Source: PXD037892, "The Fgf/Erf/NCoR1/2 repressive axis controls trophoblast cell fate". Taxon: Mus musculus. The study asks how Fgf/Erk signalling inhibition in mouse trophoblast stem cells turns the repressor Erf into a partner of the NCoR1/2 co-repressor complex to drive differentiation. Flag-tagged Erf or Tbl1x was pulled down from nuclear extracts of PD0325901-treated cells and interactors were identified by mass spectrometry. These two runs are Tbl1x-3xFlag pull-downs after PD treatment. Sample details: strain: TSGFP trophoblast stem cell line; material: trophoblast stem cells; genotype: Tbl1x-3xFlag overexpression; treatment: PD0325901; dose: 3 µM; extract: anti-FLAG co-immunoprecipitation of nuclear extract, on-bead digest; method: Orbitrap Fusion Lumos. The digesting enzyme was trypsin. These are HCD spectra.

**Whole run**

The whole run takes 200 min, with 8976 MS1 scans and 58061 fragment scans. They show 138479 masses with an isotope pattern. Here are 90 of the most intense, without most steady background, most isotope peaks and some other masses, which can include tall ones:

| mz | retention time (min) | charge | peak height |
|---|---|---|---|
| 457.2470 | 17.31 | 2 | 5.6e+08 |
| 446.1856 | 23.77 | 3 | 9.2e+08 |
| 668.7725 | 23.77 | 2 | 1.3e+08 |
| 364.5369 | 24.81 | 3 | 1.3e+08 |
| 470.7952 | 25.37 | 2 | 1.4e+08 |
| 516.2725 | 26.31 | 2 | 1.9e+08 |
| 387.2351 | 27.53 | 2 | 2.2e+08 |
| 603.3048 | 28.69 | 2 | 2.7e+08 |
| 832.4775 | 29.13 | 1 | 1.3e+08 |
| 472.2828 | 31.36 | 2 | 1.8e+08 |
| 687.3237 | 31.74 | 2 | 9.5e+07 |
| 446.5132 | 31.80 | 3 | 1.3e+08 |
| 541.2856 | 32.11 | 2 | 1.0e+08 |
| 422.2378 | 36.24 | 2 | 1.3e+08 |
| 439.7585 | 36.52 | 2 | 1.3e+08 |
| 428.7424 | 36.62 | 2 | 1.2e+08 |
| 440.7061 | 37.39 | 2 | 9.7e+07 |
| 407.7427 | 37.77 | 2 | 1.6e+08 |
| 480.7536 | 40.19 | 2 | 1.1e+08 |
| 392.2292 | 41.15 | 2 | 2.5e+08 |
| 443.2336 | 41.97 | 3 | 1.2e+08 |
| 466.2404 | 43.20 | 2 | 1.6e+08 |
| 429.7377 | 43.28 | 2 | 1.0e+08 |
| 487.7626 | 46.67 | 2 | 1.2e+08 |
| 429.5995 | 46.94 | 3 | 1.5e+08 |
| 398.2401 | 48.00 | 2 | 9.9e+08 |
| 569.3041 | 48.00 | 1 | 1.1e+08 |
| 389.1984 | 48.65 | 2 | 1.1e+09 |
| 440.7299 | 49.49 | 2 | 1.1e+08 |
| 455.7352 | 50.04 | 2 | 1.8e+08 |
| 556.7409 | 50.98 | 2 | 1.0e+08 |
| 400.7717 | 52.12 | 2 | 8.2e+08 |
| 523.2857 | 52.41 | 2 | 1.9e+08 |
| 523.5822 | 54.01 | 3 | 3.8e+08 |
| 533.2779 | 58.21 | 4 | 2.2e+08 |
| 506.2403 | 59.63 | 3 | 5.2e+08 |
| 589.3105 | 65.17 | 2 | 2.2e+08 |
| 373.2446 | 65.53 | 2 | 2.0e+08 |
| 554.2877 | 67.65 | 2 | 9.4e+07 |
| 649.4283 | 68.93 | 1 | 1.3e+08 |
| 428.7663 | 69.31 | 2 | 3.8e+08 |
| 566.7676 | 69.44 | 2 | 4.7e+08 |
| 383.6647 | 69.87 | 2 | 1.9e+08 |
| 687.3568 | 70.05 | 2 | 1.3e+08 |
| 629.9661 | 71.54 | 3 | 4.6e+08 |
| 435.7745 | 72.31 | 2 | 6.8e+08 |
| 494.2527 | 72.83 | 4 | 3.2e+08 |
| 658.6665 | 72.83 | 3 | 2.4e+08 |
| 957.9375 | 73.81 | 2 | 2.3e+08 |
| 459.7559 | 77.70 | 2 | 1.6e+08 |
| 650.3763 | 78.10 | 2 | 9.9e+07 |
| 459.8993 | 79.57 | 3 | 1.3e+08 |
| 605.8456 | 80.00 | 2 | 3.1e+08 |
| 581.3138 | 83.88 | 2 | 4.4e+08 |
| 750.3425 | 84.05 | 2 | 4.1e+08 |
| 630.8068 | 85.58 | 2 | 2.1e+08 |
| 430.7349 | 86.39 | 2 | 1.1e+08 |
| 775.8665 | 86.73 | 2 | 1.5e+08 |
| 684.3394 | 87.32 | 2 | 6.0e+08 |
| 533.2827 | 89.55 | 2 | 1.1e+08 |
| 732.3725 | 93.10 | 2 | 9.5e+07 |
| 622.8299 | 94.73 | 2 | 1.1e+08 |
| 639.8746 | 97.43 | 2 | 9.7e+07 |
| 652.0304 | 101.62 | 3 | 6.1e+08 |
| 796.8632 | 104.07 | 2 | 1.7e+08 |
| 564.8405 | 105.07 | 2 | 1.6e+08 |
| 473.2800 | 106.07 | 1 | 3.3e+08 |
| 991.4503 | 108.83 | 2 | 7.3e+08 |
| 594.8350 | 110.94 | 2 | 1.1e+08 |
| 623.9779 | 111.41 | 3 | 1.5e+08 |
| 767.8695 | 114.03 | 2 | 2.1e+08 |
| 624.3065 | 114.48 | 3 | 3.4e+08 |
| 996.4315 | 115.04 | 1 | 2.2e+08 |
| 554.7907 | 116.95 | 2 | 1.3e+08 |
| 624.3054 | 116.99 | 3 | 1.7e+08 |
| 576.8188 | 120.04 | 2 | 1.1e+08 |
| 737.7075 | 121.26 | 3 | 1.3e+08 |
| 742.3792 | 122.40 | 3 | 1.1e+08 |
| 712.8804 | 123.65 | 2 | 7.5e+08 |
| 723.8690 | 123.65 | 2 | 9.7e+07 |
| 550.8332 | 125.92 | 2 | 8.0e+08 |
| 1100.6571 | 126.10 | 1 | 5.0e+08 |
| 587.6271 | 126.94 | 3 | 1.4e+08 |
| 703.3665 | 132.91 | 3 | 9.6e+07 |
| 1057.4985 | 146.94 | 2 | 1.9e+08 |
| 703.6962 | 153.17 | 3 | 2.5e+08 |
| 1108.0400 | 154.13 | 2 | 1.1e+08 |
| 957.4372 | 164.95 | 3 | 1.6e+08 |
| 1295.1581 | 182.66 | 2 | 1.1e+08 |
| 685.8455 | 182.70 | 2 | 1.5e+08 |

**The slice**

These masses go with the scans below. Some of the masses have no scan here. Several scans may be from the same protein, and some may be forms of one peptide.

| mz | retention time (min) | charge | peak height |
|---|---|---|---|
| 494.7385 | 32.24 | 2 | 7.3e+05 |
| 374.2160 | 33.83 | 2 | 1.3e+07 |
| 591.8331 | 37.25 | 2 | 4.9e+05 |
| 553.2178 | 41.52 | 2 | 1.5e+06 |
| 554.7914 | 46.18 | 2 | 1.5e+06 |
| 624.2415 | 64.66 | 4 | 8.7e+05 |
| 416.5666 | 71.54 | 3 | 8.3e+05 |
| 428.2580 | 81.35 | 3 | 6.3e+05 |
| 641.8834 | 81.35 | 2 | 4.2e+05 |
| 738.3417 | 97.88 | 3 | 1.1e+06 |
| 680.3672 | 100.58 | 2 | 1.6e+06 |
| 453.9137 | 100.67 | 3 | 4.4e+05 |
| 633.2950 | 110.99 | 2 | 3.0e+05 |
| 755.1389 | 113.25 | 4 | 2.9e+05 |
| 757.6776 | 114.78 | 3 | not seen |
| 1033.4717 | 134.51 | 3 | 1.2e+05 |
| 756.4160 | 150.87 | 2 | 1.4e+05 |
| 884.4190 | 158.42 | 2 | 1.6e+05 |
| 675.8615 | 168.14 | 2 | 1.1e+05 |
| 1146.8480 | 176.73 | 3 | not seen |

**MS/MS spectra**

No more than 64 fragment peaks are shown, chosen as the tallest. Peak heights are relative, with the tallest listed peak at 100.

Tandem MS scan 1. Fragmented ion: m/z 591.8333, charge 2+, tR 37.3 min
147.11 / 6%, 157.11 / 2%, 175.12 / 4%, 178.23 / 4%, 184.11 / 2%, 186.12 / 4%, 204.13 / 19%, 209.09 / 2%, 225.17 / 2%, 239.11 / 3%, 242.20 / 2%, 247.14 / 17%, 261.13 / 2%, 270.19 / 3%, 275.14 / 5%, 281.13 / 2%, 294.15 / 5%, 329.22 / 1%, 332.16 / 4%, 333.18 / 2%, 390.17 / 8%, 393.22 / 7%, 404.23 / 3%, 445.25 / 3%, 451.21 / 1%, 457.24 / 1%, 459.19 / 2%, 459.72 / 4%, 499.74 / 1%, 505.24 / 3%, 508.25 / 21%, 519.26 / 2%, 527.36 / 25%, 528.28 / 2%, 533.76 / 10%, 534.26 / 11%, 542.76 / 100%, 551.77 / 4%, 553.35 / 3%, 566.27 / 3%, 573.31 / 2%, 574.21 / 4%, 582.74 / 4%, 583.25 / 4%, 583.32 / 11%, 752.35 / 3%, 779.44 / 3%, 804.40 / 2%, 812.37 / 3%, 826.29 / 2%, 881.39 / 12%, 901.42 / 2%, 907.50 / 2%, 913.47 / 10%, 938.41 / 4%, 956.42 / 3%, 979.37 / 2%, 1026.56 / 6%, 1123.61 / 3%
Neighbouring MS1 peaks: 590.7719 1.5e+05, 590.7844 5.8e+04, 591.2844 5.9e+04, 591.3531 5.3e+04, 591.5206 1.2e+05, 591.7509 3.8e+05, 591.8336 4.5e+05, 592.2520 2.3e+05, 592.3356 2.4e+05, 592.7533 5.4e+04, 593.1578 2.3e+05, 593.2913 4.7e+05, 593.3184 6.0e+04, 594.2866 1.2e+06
Putative IDs:
1. RIPVSPEQTR [very likely]
Peak assignments: [(157.11, "y1-H2O"), (175.12, "y1"), (242.20, "a2"), (270.19, "b2"), (404.23, "y3"), (445.25, "b8-H2O 2+"), (457.24, "y8 2+"), (553.35, "b5"), (583.32, "precursor-NH3 2+"), (779.44, "b7"), (907.50, "b8"), (913.47, "y8"), (1026.56, "y9")]

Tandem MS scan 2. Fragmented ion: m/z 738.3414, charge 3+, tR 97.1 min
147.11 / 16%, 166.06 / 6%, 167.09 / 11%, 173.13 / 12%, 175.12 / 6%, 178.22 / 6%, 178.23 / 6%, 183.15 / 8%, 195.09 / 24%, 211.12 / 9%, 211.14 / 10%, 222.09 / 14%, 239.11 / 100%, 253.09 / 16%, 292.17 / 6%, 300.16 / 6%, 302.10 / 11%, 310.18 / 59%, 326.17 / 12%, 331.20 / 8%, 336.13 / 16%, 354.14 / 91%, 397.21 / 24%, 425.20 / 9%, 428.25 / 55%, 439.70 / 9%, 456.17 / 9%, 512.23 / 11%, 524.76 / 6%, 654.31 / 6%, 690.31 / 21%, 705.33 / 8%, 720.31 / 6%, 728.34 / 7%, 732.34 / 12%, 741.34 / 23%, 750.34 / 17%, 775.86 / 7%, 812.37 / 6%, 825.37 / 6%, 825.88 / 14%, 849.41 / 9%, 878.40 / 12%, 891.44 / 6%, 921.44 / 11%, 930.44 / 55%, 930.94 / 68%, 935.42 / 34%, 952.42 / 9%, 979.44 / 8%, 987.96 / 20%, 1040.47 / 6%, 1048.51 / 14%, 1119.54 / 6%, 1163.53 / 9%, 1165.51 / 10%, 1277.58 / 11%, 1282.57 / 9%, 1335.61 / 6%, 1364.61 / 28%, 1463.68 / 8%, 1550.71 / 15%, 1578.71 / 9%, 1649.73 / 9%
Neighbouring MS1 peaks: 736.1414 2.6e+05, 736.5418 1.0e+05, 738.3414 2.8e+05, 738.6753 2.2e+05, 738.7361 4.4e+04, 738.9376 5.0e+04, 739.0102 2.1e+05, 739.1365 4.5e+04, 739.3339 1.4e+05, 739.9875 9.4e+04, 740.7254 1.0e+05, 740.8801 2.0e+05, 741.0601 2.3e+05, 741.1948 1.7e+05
Putative IDs:
1. THDPLADVSNDLGHSTQDYK [near certain]
Peak assignments: [(147.11, "y1"), (167.09, "int GH-CO"), (183.15, "int PL-CO"), (195.09, "int GH"), (211.12, "a2"), (211.14, "int PL"), (239.11, "b2"), (253.09, "int HD"), (292.17, "y2-H2O"), (300.16, "int LAD"), (310.18, "y2"), (326.17, "int DPL"), (336.13, "b3-H2O"), (354.14, "b3"), (397.21, "int DPLA"), (425.20, "y3"), (439.70, "y7 2+"), (524.76, "y9 2+"), (654.31, "y5"), (732.34, "y13 2+"), (741.34, "y6"), (750.34, "b7"), (825.37, "y15 2+"), (849.41, "b8"), (878.40, "y7"), (921.44, "y17-H2O 2+"), (930.44, "y17 2+"), (930.94, "y17 2+ iso1"), (935.42, "y8"), (952.42, "b18 2+"), (979.44, "y18-NH3 2+"), (987.96, "y18 2+"), (1048.51, "y9"), (1163.53, "y10"), (1165.51, "b11"), (1277.58, "y11"), (1335.61, "b13"), (1364.61, "y12"), (1463.68, "y13"), (1578.71, "y14"), (1649.73, "y15")]

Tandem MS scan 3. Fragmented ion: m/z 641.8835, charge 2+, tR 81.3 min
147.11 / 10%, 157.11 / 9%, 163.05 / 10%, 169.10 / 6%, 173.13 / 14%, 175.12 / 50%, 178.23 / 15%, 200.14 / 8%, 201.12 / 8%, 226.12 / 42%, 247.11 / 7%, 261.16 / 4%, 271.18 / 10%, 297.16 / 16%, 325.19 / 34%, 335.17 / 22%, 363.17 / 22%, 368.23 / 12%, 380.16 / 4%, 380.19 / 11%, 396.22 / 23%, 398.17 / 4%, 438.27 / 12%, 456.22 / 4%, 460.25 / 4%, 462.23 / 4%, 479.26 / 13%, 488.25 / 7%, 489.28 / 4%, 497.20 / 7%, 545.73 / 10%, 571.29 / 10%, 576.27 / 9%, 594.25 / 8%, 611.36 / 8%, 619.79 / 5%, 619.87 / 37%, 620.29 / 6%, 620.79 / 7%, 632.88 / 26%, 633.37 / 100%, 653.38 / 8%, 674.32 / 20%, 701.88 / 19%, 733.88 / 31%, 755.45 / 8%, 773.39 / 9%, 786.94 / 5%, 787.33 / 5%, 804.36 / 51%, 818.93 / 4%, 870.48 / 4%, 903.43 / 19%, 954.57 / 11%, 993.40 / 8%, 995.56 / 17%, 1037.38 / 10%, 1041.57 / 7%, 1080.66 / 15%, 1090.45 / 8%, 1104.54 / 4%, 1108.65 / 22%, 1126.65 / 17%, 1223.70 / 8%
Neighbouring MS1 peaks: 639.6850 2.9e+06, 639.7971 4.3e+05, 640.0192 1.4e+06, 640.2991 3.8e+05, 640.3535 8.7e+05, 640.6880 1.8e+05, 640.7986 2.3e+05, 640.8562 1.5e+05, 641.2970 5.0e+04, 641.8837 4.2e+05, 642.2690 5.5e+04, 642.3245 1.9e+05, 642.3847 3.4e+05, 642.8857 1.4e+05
Putative IDs:
1. RATPINLASAIR [very likely]
Peak assignments: [(157.11, "y1-H2O"), (175.12, "y1"), (271.18, "y2-NH3"), (325.19, "int PIN"), (438.27, "int PINL"), (489.28, "b10-H2O 2+"), (632.88, "precursor-H2O 2+"), (633.37, "precursor-NH3 2+"), (653.38, "b6"), (954.57, "y9"), (995.56, "b10"), (1080.66, "a11"), (1108.65, "b11"), (1126.65, "y11")]

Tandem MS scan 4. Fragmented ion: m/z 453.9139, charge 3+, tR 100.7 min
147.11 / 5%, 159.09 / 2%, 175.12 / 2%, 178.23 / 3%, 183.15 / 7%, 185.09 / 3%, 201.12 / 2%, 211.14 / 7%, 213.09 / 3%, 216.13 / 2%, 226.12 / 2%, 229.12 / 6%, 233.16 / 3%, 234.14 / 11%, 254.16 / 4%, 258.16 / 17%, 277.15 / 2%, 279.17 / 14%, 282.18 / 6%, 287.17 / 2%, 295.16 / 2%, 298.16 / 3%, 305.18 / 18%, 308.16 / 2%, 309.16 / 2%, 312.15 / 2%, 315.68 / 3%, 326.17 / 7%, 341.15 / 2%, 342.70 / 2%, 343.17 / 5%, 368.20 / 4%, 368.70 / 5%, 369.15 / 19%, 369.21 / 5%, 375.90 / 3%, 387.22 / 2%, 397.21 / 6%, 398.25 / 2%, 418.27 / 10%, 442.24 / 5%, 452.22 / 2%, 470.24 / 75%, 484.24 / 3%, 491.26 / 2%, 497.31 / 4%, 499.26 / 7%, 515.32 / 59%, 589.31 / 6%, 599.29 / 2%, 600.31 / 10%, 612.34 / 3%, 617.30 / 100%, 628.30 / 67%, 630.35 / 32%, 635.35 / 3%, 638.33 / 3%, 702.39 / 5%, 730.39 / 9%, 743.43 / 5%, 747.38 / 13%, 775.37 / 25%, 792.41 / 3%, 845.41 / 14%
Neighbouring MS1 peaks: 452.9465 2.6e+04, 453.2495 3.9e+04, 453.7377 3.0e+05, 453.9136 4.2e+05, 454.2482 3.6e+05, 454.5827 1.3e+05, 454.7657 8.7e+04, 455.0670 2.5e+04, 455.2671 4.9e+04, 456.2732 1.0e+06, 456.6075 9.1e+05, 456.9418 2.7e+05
Putative IDs:
1. RPTDFIDPLASK [near certain]
Peak assignments: [(147.11, "y1"), (183.15, "int PL-CO"), (185.09, "int DP-CO"), (201.12, "y4-NH3 2+"), (211.14, "int PL"), (213.09, "int DP"), (216.13, "y2-H2O"), (229.12, "int ID"), (234.14, "y2"), (254.16, "b2"), (258.16, "y5 2+"), (282.18, "int PLA"), (287.17, "y3-H2O"), (305.18, "y3"), (309.16, "b5 2+"), (315.68, "y6 2+"), (326.17, "int IDP"), (369.21, "int PLAS"), (397.21, "int DPLA"), (418.27, "y4"), (442.24, "a4"), (452.22, "b4-H2O"), (470.24, "b4"), (497.31, "y5-H2O"), (515.32, "y5"), (589.31, "a5"), (599.29, "b5-H2O"), (612.34, "y6-H2O"), (617.30, "b5"), (630.35, "y6"), (702.39, "a6"), (730.39, "b6"), (743.43, "y7"), (845.41, "b7")]

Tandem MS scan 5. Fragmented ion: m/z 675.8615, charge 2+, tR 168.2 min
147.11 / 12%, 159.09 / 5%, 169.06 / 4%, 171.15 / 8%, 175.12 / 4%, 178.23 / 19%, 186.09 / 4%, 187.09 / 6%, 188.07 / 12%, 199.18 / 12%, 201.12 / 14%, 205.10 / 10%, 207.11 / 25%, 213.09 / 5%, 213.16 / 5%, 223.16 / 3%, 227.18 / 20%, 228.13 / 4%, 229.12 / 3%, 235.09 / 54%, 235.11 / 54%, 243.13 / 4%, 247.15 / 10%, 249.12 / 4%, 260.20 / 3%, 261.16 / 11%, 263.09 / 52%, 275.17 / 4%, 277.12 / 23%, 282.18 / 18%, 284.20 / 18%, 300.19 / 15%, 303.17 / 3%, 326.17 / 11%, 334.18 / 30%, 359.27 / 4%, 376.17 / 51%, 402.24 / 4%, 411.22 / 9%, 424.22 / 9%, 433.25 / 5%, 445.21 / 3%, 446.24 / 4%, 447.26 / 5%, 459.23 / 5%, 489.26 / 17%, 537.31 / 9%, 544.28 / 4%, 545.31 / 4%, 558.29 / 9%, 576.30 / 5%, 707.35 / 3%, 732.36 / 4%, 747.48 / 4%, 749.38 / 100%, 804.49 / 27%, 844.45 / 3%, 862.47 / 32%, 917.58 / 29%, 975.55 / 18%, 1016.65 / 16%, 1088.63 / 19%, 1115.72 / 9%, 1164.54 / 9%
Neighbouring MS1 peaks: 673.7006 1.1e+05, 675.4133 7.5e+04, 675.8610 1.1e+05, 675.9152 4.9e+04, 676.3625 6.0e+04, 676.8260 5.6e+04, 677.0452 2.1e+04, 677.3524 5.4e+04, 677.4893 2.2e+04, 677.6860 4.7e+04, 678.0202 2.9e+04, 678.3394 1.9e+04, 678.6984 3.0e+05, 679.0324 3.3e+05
Putative IDs:
1. C[+45.9877]ILLIPDIYNK [near certain]
Peak assignments: [(147.11, "y1"), (199.18, "int IL-CO"), (201.12, "int DI-CO"), (213.09, "int PD"), (227.18, "int IL"), (229.12, "int DI"), (235.09, "a2"), (261.16, "y2"), (263.09, "b2"), (326.17, "int IPD"), (376.17, "b3"), (424.22, "y3"), (489.26, "b4"), (537.31, "y4"), (732.36, "y6-NH3"), (749.38, "y6"), (844.45, "y7-H2O"), (862.47, "y7"), (975.55, "y8"), (1088.63, "y9")]
Probably mixed in: AYVVLGQFLVLK [z=2] - b2 235.11, y2 260.20, b3 334.18, y3 359.27, b4 433.25, y6 747.48, y7 804.49, y8 917.58, y9 1016.65, y10 1115.72

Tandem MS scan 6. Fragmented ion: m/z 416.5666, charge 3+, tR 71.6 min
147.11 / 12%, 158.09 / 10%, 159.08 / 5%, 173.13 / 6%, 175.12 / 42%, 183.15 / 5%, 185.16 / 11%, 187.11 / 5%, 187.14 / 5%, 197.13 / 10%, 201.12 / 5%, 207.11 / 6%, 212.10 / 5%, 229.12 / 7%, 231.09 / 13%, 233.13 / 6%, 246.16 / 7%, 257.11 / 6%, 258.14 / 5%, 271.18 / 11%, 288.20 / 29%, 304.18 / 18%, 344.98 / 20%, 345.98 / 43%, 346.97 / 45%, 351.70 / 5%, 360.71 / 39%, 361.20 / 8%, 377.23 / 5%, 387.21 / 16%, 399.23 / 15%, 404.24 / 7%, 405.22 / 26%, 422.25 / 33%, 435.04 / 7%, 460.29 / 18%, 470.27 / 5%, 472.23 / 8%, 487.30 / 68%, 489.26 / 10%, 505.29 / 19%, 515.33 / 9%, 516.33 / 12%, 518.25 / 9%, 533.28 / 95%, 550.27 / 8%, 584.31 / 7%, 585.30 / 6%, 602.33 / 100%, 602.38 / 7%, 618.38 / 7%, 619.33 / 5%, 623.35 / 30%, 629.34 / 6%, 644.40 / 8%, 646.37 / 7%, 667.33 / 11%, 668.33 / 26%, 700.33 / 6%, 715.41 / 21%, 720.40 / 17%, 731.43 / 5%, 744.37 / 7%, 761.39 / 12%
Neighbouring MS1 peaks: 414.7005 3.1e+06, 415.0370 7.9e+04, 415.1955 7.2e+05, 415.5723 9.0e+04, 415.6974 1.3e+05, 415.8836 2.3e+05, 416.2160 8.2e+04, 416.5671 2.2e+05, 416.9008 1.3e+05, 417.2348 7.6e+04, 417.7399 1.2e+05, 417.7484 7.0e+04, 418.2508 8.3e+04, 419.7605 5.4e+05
Putative IDs:
1. RFTQLDAQLR [near certain]
Peak assignments: [(158.09, "y1-NH3"), (175.12, "y1"), (201.12, "int LD-CO"), (229.12, "int LD"), (258.14, "b4-H2O 2+"), (271.18, "y2-NH3"), (288.20, "y2"), (304.18, "b2"), (377.23, "a3"), (387.21, "b3-H2O"), (399.23, "y3-NH3"), (405.22, "b3"), (470.27, "y4-NH3"), (487.30, "y4"), (505.29, "a4"), (533.28, "b4"), (584.31, "y5-H2O"), (585.30, "y5-NH3"), (602.33, "y5"), (629.34, "b5-NH3"), (646.37, "b5"), (715.41, "y6"), (744.37, "b6-NH3"), (761.39, "b6")]

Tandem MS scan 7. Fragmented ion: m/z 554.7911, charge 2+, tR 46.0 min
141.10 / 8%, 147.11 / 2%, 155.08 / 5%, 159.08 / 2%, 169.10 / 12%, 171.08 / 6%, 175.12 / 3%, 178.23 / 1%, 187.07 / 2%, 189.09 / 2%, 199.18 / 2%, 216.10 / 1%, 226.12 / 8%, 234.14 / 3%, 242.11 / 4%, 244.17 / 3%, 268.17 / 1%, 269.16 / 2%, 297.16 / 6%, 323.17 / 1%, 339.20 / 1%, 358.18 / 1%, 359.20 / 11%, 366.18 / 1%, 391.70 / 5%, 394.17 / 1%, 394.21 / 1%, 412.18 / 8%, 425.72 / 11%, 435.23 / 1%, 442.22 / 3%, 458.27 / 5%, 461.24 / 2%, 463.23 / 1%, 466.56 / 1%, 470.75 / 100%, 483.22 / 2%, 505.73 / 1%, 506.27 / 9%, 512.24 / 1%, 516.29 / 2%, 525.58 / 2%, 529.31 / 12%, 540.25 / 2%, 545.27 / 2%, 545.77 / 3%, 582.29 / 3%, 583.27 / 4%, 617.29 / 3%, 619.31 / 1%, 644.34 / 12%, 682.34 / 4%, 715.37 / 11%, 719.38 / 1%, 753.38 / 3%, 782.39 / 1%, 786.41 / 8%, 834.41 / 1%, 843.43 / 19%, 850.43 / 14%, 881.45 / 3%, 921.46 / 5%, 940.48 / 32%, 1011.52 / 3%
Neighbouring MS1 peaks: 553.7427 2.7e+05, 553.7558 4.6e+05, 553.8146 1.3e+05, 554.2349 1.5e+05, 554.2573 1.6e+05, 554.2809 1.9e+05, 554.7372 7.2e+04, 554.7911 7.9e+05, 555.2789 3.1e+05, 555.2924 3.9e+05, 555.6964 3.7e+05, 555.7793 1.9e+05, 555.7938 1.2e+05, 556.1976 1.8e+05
Putative IDs:
1. PAPGAADAVPSR [near certain]
Peak assignments: [(141.10, "a2"), (155.08, "int PG"), (159.08, "int AD-CO"), (169.10, "b2"), (175.12, "y1"), (187.07, "int AD"), (226.12, "int APG"), (268.17, "int AVP"), (297.16, "int APGA"), (323.17, "b4"), (359.20, "y3"), (394.21, "b5"), (412.18, "int PGAAD"), (458.27, "y4"), (470.75, "y10 2+"), (483.22, "int PGAADA"), (506.27, "y11 2+"), (529.31, "y5"), (644.34, "y6"), (715.37, "y7"), (786.41, "y8"), (843.43, "y9"), (940.48, "y10"), (1011.52, "y11")]

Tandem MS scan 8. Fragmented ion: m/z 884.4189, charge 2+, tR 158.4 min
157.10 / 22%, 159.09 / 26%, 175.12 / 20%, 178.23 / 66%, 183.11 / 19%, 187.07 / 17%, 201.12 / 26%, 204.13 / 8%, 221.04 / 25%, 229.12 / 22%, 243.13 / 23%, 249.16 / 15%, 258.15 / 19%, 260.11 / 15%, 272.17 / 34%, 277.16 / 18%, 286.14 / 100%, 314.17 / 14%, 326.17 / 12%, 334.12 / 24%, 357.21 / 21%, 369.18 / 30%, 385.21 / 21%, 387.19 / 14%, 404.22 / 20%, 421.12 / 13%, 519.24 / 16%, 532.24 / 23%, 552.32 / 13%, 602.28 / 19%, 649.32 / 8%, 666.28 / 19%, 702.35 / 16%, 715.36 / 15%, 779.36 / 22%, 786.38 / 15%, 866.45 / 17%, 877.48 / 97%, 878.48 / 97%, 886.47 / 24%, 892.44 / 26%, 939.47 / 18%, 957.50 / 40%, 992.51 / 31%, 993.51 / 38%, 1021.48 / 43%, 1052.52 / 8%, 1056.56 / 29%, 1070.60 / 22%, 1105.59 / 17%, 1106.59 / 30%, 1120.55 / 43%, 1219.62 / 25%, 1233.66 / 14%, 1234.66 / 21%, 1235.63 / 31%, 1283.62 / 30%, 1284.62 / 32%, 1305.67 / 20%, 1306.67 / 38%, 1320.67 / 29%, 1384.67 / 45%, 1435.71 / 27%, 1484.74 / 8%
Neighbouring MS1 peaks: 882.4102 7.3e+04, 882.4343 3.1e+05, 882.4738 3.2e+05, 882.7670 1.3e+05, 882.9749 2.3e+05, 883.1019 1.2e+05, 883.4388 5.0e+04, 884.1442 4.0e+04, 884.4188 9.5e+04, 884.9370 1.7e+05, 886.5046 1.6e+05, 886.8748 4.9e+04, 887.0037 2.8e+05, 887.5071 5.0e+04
Putative IDs:
1. C[+45.9877]AIEAELDPVEYTLR [very likely]
Peak assignments: [(175.12, "y1"), (221.04, "b2"), (334.12, "b3"), (552.32, "y4"), (877.48, "y7"), (878.48, "y7 iso1"), (992.51, "y8"), (993.51, "y8 iso1"), (1105.59, "y9"), (1305.67, "y11")]

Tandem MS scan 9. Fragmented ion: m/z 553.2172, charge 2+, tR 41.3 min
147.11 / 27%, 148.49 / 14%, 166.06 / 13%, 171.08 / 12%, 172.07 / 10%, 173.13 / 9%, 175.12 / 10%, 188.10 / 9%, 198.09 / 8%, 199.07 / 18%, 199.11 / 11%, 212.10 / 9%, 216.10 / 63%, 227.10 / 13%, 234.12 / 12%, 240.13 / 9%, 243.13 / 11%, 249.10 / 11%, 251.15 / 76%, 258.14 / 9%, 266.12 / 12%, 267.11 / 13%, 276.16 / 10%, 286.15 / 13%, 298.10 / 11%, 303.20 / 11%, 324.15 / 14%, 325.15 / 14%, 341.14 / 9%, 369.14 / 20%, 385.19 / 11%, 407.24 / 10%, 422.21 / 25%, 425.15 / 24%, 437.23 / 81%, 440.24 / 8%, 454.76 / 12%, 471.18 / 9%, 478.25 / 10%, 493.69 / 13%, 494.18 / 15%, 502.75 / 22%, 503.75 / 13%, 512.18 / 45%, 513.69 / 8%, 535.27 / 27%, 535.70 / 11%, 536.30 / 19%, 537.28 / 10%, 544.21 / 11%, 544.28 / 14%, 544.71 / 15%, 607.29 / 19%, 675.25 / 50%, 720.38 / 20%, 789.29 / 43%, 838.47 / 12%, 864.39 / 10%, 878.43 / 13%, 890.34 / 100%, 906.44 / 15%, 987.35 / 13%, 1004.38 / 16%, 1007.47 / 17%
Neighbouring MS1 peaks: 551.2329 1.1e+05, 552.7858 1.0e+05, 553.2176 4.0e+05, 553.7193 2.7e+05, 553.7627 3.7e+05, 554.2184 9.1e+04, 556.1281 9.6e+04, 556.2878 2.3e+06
Putative IDs:
1. TNTNYSC[+45.9877]EK [near certain]
Peak assignments: [(147.11, "y1"), (188.10, "a2"), (198.09, "b2-H2O"), (199.07, "b2-NH3"), (216.10, "b2"), (258.14, "y2-H2O"), (276.16, "y2"), (425.15, "y3"), (493.69, "y8-H2O 2+"), (512.18, "y4"), (544.21, "precursor-H2O 2+"), (544.71, "precursor-NH3 2+"), (675.25, "y5"), (789.29, "y6"), (890.34, "y7"), (987.35, "y8-NH3"), (1004.38, "y8")]

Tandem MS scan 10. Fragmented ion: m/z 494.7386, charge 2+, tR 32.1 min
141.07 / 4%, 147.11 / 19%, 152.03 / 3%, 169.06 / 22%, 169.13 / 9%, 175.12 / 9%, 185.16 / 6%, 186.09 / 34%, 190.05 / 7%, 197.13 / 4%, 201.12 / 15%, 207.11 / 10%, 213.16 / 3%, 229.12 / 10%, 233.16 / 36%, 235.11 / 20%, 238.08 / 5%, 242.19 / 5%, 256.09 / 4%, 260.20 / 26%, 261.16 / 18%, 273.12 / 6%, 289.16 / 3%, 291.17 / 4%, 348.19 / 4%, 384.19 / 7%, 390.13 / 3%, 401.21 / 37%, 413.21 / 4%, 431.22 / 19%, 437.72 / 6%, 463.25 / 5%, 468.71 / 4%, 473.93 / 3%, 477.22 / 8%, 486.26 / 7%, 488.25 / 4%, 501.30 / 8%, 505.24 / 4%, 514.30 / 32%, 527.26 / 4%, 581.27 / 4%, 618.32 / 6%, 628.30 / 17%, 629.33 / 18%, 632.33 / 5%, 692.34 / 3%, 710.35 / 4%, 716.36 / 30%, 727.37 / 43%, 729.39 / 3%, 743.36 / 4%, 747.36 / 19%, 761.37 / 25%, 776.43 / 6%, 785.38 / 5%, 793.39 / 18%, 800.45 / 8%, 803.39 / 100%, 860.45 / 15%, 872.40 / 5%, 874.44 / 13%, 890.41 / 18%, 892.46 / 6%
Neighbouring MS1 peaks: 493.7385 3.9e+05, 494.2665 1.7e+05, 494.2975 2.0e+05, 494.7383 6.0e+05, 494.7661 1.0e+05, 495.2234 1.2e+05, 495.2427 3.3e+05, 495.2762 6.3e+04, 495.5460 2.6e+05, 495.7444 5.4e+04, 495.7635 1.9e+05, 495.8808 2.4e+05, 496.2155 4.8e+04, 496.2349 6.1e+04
Putative IDs:
1. GQSSDLPER [near certain]
Peak assignments: [(169.06, "b2-NH3"), (175.12, "y1"), (186.09, "b2"), (256.09, "b3-NH3"), (273.12, "b3"), (384.19, "y3-NH3"), (401.21, "y3"), (514.30, "y4"), (629.33, "y5"), (716.36, "y6"), (785.38, "y7-H2O"), (803.39, "y7")]

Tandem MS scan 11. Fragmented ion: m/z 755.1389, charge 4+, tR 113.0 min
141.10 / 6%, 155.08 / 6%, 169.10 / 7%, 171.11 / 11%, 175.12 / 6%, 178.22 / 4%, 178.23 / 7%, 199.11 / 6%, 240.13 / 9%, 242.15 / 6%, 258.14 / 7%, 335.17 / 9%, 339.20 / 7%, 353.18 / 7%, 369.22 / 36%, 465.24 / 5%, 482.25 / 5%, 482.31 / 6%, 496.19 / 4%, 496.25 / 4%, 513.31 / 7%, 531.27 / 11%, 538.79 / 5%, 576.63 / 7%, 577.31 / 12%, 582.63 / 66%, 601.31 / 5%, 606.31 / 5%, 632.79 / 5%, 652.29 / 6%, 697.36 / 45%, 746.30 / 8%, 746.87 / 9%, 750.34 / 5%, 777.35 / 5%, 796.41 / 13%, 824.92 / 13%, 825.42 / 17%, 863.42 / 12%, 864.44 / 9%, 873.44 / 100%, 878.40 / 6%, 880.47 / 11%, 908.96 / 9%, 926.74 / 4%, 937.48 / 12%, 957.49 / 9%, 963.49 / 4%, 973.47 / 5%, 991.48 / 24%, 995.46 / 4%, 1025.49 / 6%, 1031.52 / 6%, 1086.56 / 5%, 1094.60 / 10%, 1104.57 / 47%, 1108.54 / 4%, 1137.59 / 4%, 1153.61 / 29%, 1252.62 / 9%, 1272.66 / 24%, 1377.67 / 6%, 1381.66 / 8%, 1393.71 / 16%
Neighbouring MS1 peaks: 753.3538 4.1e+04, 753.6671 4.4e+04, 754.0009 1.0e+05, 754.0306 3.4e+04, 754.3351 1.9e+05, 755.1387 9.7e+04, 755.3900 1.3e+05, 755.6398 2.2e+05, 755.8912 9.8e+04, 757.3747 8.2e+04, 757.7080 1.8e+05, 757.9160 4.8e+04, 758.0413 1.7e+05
Putative IDs:
1. LGAPN[+0.9840]GHETLLPAPGPTPSDTLSSSHLPPR [very likely]
Peak assignments: [(141.10, "int AP-CO"), (155.08, "int PG"), (169.10, "int AP"), (171.11, "b2"), (175.12, "y1"), (199.11, "int PT"), (242.15, "b3"), (339.20, "b4"), (353.18, "int PGPT"), (369.22, "y3"), (465.24, "y13 3+"), (482.31, "y4"), (496.25, "b10 2+"), (531.27, "y15 3+"), (538.79, "y10-H2O 2+"), (582.63, "y17 3+"), (601.31, "b12 2+"), (606.31, "y18 3+"), (697.36, "y13 2+"), (777.35, "b8"), (796.41, "y15 2+"), (824.92, "y16 2+"), (825.42, "y16 2+ iso1"), (864.44, "y17-H2O 2+"), (873.44, "y17 2+"), (878.40, "b9"), (880.47, "y8"), (908.96, "y18 2+"), (957.49, "y19 2+"), (963.49, "a10"), (973.47, "b10-H2O"), (991.48, "b10"), (1086.56, "b11-H2O"), (1094.60, "y10"), (1104.57, "b11"), (1272.66, "b13"), (1393.71, "y13")]

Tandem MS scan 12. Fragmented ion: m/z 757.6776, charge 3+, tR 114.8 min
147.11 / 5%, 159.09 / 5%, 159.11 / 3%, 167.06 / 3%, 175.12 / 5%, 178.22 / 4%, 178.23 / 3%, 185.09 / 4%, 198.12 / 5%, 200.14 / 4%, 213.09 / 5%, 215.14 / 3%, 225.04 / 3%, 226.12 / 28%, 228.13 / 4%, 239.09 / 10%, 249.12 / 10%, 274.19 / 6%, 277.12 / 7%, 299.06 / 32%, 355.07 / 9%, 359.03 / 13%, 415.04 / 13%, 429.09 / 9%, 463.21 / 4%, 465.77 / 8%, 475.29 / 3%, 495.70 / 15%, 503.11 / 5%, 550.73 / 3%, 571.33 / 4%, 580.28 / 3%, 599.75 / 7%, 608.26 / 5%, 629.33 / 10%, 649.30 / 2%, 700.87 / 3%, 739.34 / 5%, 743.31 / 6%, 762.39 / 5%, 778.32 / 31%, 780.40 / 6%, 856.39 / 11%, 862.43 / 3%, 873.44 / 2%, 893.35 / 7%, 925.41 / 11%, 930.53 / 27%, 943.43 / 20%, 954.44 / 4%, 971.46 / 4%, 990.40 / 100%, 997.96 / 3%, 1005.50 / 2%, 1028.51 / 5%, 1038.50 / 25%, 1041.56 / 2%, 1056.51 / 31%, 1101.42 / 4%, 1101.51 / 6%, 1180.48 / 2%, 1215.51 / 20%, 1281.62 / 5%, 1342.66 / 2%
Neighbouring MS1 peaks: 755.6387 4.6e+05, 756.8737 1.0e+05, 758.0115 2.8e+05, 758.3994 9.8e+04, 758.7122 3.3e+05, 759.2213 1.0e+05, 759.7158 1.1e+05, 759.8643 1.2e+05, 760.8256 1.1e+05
Putative IDs:
1. FEGSQGHISIPQPDC[+45.9877]PEEVR [near certain]
Peak assignments: [(175.12, "y1"), (185.09, "int PD-CO"), (198.12, "int PQ-CO"), (213.09, "int PD"), (226.12, "int PQ"), (249.12, "a2"), (274.19, "y2"), (277.12, "b2"), (463.21, "b9-H2O 2+"), (495.70, "y8 2+"), (550.73, "y9-H2O 2+"), (599.75, "y10-NH3 2+"), (608.26, "y10 2+"), (629.33, "y5"), (743.31, "b7"), (778.32, "y6"), (856.39, "b8"), (893.35, "y7"), (925.41, "b9-H2O"), (943.43, "b9"), (990.40, "y8"), (997.96, "y18 2+"), (1028.51, "a10"), (1038.50, "b10-H2O"), (1056.51, "b10"), (1215.51, "y10"), (1281.62, "b12")]

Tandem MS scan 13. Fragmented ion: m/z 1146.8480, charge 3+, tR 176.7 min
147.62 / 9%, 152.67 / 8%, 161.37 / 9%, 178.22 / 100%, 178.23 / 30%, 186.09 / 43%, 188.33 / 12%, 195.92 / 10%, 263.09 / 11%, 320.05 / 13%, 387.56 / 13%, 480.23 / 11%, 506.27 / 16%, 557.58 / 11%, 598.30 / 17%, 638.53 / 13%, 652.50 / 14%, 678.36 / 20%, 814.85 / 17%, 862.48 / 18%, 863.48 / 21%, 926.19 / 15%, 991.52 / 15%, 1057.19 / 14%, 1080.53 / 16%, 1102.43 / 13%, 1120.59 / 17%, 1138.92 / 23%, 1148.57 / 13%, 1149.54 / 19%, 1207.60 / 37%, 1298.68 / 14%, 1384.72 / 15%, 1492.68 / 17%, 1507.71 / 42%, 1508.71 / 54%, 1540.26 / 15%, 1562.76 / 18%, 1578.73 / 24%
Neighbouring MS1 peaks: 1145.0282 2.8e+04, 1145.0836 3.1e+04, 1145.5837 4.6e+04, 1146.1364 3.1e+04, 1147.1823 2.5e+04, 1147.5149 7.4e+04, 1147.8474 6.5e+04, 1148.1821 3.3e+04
Putative IDs:
1. LHSQEVDLASSQGDC[+45.9877]LMAGNESEEALTALMSR [very likely]
Peak assignments: [(506.27, "y4"), (678.36, "y6"), (862.48, "y8"), (991.52, "y9"), (1080.53, "b10"), (1149.54, "b11-H2O"), (1207.60, "y11"), (1507.71, "y14"), (1508.71, "y14 iso1"), (1578.73, "y15")]

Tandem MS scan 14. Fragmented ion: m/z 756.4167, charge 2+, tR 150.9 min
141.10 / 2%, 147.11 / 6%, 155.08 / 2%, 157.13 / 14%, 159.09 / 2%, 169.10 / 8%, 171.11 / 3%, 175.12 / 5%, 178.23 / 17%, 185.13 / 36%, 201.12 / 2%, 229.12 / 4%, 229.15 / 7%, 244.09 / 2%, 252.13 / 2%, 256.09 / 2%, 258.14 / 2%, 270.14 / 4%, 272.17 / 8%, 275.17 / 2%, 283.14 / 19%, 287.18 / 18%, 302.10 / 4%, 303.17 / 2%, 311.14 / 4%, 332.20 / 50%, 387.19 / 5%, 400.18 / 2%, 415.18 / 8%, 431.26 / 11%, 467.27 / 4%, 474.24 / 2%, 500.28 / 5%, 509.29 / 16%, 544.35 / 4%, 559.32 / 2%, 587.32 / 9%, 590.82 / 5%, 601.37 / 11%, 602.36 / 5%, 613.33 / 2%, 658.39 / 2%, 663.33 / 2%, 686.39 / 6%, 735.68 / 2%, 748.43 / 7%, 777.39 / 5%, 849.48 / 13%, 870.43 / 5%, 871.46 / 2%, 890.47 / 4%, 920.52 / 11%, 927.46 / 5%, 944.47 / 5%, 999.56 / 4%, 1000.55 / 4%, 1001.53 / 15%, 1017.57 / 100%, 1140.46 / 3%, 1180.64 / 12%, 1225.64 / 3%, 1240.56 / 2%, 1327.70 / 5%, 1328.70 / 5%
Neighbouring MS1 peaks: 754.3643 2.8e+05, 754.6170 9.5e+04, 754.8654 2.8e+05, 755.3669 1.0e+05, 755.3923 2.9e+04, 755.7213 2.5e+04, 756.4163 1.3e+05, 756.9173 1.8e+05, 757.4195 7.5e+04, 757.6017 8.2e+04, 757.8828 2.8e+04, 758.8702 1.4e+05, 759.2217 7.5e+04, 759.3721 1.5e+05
Putative IDs:
1. ALFYPATFGIVGQK [near certain]
Peak assignments: [(141.10, "int PA-CO"), (147.11, "y1"), (157.13, "a2"), (169.10, "int PA"), (171.11, "int GI"), (185.13, "b2"), (252.13, "int PAT-H2O"), (258.14, "y2-NH3"), (270.14, "int PAT"), (275.17, "y2"), (283.14, "int FY-CO"), (311.14, "int FY"), (332.20, "b3"), (431.26, "y4"), (474.24, "int PATFG"), (500.28, "y10-H2O 2+"), (509.29, "y10 2+"), (544.35, "y5"), (587.32, "int PATFGI"), (590.82, "y11 2+"), (601.37, "y6"), (748.43, "y7"), (849.48, "y8"), (920.52, "y9"), (999.56, "y10-H2O"), (1000.55, "y10-NH3"), (1017.57, "y10"), (1180.64, "b11"), (1327.70, "y12"), (1328.70, "y12 iso1")]

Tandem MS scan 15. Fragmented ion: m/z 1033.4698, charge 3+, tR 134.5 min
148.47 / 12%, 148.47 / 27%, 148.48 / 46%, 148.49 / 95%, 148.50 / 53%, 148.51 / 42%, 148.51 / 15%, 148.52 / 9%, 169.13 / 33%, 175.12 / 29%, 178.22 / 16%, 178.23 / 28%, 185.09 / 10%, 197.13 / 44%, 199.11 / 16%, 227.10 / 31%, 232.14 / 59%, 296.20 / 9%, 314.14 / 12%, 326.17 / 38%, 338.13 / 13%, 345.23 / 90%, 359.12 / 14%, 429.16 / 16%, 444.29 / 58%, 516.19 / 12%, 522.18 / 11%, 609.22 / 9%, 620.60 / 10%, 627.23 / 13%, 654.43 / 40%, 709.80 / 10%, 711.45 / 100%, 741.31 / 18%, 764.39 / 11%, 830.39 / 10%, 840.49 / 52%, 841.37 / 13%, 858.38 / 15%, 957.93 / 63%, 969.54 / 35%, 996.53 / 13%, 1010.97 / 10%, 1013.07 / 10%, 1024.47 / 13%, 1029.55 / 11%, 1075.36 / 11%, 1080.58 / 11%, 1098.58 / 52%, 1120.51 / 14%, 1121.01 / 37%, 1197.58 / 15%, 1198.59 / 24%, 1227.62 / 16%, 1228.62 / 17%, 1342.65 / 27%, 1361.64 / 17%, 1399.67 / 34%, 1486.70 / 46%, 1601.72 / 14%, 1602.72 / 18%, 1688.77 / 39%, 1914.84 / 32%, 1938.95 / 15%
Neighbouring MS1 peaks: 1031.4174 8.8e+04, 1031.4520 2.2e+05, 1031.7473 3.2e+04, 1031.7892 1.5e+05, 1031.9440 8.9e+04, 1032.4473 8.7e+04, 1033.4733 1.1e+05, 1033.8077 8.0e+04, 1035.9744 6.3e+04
Putative IDs:
1. TIGENDEVPVEPESDSGDEEEEGPIVLGR isolated at M+1 [near certain]
Peak assignments: [(175.12, "y1"), (197.13, "b2-H2O"), (199.11, "int EP-CO"), (227.10, "int EP"), (232.14, "y2"), (296.20, "int VPV"), (314.14, "int PES"), (326.17, "int EVP"), (345.23, "y3"), (359.12, "int END"), (429.16, "int PESD"), (444.29, "y4"), (516.19, "int PESDS"), (654.43, "y6"), (711.45, "y7"), (741.31, "b7-H2O"), (830.39, "a8"), (840.49, "y8"), (841.37, "b8-NH3"), (858.38, "b8"), (957.93, "y18 2+"), (969.54, "y9"), (1080.58, "y10-H2O"), (1098.58, "y10"), (1120.51, "y21 2+"), (1121.01, "y21 2+ iso1"), (1227.62, "y11"), (1228.62, "y11 iso1"), (1342.65, "y12"), (1399.67, "y13"), (1486.70, "y14"), (1601.72, "y15"), (1602.72, "y15 iso1"), (1688.77, "y16"), (1914.84, "y18")]

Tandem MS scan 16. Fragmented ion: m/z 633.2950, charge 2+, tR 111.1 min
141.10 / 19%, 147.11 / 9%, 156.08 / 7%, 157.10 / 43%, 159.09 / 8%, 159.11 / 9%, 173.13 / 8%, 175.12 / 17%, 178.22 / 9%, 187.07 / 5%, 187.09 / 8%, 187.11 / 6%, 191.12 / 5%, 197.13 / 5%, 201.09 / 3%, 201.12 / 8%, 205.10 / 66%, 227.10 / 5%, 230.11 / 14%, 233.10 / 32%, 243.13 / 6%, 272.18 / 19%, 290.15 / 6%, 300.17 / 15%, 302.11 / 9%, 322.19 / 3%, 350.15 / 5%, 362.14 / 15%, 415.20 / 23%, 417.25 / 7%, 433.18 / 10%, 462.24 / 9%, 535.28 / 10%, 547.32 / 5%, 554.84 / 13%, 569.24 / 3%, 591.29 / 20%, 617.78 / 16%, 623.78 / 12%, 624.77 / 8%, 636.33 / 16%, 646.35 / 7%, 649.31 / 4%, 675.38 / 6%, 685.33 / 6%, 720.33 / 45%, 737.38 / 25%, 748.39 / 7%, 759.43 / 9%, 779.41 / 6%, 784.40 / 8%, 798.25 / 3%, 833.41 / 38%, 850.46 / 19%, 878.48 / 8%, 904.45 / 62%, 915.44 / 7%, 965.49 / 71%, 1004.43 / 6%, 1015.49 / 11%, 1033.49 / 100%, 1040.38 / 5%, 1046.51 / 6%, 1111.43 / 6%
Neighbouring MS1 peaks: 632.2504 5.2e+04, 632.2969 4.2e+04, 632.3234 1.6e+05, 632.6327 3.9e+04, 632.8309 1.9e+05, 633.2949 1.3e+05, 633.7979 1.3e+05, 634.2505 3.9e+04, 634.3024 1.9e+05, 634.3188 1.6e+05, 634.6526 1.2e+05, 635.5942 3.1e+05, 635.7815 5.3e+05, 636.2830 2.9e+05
Putative IDs: unidentified

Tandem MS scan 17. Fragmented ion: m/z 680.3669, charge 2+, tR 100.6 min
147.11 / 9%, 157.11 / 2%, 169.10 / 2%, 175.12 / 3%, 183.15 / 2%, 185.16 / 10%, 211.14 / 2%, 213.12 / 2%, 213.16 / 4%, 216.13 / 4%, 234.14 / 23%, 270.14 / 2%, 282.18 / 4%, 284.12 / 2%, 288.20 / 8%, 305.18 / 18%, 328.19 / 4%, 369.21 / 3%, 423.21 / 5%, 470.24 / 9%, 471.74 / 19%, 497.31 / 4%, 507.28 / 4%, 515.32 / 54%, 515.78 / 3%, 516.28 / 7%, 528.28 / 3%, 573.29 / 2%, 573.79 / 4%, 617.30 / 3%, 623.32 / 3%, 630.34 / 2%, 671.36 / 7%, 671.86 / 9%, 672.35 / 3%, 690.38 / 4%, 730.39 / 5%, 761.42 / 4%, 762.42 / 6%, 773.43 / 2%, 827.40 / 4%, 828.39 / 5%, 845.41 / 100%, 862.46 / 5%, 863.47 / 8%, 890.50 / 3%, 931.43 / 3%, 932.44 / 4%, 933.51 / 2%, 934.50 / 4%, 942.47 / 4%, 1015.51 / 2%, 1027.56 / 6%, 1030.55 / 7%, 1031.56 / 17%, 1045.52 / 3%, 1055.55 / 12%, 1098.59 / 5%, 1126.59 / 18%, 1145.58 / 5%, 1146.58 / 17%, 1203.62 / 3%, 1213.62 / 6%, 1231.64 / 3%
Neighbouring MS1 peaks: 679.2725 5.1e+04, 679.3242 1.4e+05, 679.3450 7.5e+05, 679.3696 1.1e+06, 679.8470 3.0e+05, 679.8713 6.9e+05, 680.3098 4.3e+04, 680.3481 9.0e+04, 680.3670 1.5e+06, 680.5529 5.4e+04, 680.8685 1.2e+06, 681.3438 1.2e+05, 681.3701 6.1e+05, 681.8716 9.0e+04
The same neutral mass as scan 4, in a different charge state and at about the same time. Shared peaks include scan 4's b5, b6, b7, y1, y2, y3, y5 and y6.
Putative IDs:
1. RPTDFIDPLASK [near certain]
Peak assignments: [(147.11, "y1"), (183.15, "int PL-CO"), (211.14, "int PL"), (216.13, "y2-H2O"), (234.14, "y2"), (282.18, "int PLA"), (305.18, "y3"), (369.21, "int PLAS"), (423.21, "b7 2+"), (470.24, "b4"), (471.74, "b8 2+"), (497.31, "y5-H2O"), (515.32, "y5"), (528.28, "b9 2+"), (617.30, "b5"), (630.34, "y6"), (671.36, "precursor-H2O 2+"), (671.86, "precursor-H2O 2+ iso1"), (730.39, "b6"), (827.40, "b7-H2O"), (828.39, "b7-NH3"), (845.41, "b7"), (890.50, "y8"), (942.47, "b8"), (1027.56, "a9"), (1055.55, "b9"), (1098.59, "a10"), (1126.59, "b10"), (1203.62, "y11"), (1213.62, "b11")]
Probably mixed in: VIDPATATSVDLR [z=2] - y1 175.12, b2 213.16, y2 288.20, b3 328.19, y6 690.38, y7 761.42, y8 862.46, y10 1030.55, y11 1145.58

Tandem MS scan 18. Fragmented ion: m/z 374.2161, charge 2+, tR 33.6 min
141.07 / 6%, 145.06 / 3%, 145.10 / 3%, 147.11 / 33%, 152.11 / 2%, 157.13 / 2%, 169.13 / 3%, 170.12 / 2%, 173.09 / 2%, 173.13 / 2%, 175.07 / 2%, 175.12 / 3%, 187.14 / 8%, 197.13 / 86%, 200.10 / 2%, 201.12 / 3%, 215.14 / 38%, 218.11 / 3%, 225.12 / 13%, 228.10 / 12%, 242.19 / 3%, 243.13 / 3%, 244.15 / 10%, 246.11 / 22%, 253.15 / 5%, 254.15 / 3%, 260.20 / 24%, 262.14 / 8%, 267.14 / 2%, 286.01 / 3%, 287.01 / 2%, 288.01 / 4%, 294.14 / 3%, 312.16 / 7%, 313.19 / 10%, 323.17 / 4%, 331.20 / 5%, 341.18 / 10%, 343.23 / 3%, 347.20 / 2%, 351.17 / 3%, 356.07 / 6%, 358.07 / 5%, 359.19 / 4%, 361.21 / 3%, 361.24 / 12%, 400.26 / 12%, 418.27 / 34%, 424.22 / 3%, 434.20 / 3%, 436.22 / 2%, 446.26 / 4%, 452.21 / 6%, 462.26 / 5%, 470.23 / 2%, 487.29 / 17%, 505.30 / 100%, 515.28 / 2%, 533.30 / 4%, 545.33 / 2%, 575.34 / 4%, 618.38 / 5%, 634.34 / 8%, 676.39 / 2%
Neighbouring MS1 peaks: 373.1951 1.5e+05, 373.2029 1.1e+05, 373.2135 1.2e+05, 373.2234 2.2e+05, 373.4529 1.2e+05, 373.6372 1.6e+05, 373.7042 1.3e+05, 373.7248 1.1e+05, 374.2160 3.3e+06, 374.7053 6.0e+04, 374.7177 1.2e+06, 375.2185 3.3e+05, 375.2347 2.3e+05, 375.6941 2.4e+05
Putative IDs: no confident match

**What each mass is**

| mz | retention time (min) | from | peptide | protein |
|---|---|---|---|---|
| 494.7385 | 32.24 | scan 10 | GQSSDLPER | Actr8 |
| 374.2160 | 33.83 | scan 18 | not assigned | - |
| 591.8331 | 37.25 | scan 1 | RIPVSPEQTR | Actr8 |
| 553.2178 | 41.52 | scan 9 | TNTNYSC[+45.9877]EK | Ell |
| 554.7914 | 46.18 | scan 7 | PAPGAADAVPSR | Ell |
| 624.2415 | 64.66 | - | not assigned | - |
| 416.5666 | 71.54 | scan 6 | RFTQLDAQLR | Ell |
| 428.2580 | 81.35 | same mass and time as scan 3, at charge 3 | RATPINLASAIR | Ell |
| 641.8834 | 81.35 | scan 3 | RATPINLASAIR | Ell |
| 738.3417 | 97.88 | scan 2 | THDPLADVSNDLGHSTQDYK | Ell |
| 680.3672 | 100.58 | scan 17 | RPTDFIDPLASK | Ell |
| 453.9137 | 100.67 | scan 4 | RPTDFIDPLASK | Ell |
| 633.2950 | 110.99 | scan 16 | not assigned | - |
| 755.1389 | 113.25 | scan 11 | LGAPN[+0.9840]GHETLLPAPGPTPSDTLSSSHLPPR | Ell |
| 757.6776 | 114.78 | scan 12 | FEGSQGHISIPQPDC[+45.9877]PEEVR | Ell |
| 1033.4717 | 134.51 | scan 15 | TIGENDEVPVEPESDSGDEEEEGPIVLGR isolated at M+1 | Ddx27 |
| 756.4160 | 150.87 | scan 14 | ALFYPATFGIVGQK | Actr8 |
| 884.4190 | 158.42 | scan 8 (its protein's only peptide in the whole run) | C[+45.9877]AIEAELDPVEYTLR | Pop7 (rests on one peptide) |
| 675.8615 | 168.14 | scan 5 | C[+45.9877]ILLIPDIYNK | Actr8 |
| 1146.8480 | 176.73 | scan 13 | LHSQEVDLASSQGDC[+45.9877]LMAGNESEEALTALMSR | Actr8 |

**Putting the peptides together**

- Scans 1, 5, 10, 13 and 14: 5 peptides of Actin-related protein 8 (Actr8, Q8R2S9). These scans cover residues 128-137, 232-242, 391-404 and 457-497 of its 624 residues.
- Scans 2, 3, 4, 6, 7, 9, 11, 12 and 17: 8 peptides of RNA polymerase II elongation factor ELL (Ell, O08856). These scans cover residues 56-75, 165-176, 178-189, 315-326, 345-374, 380-399, 530-539 and 565-573 of its 602 residues.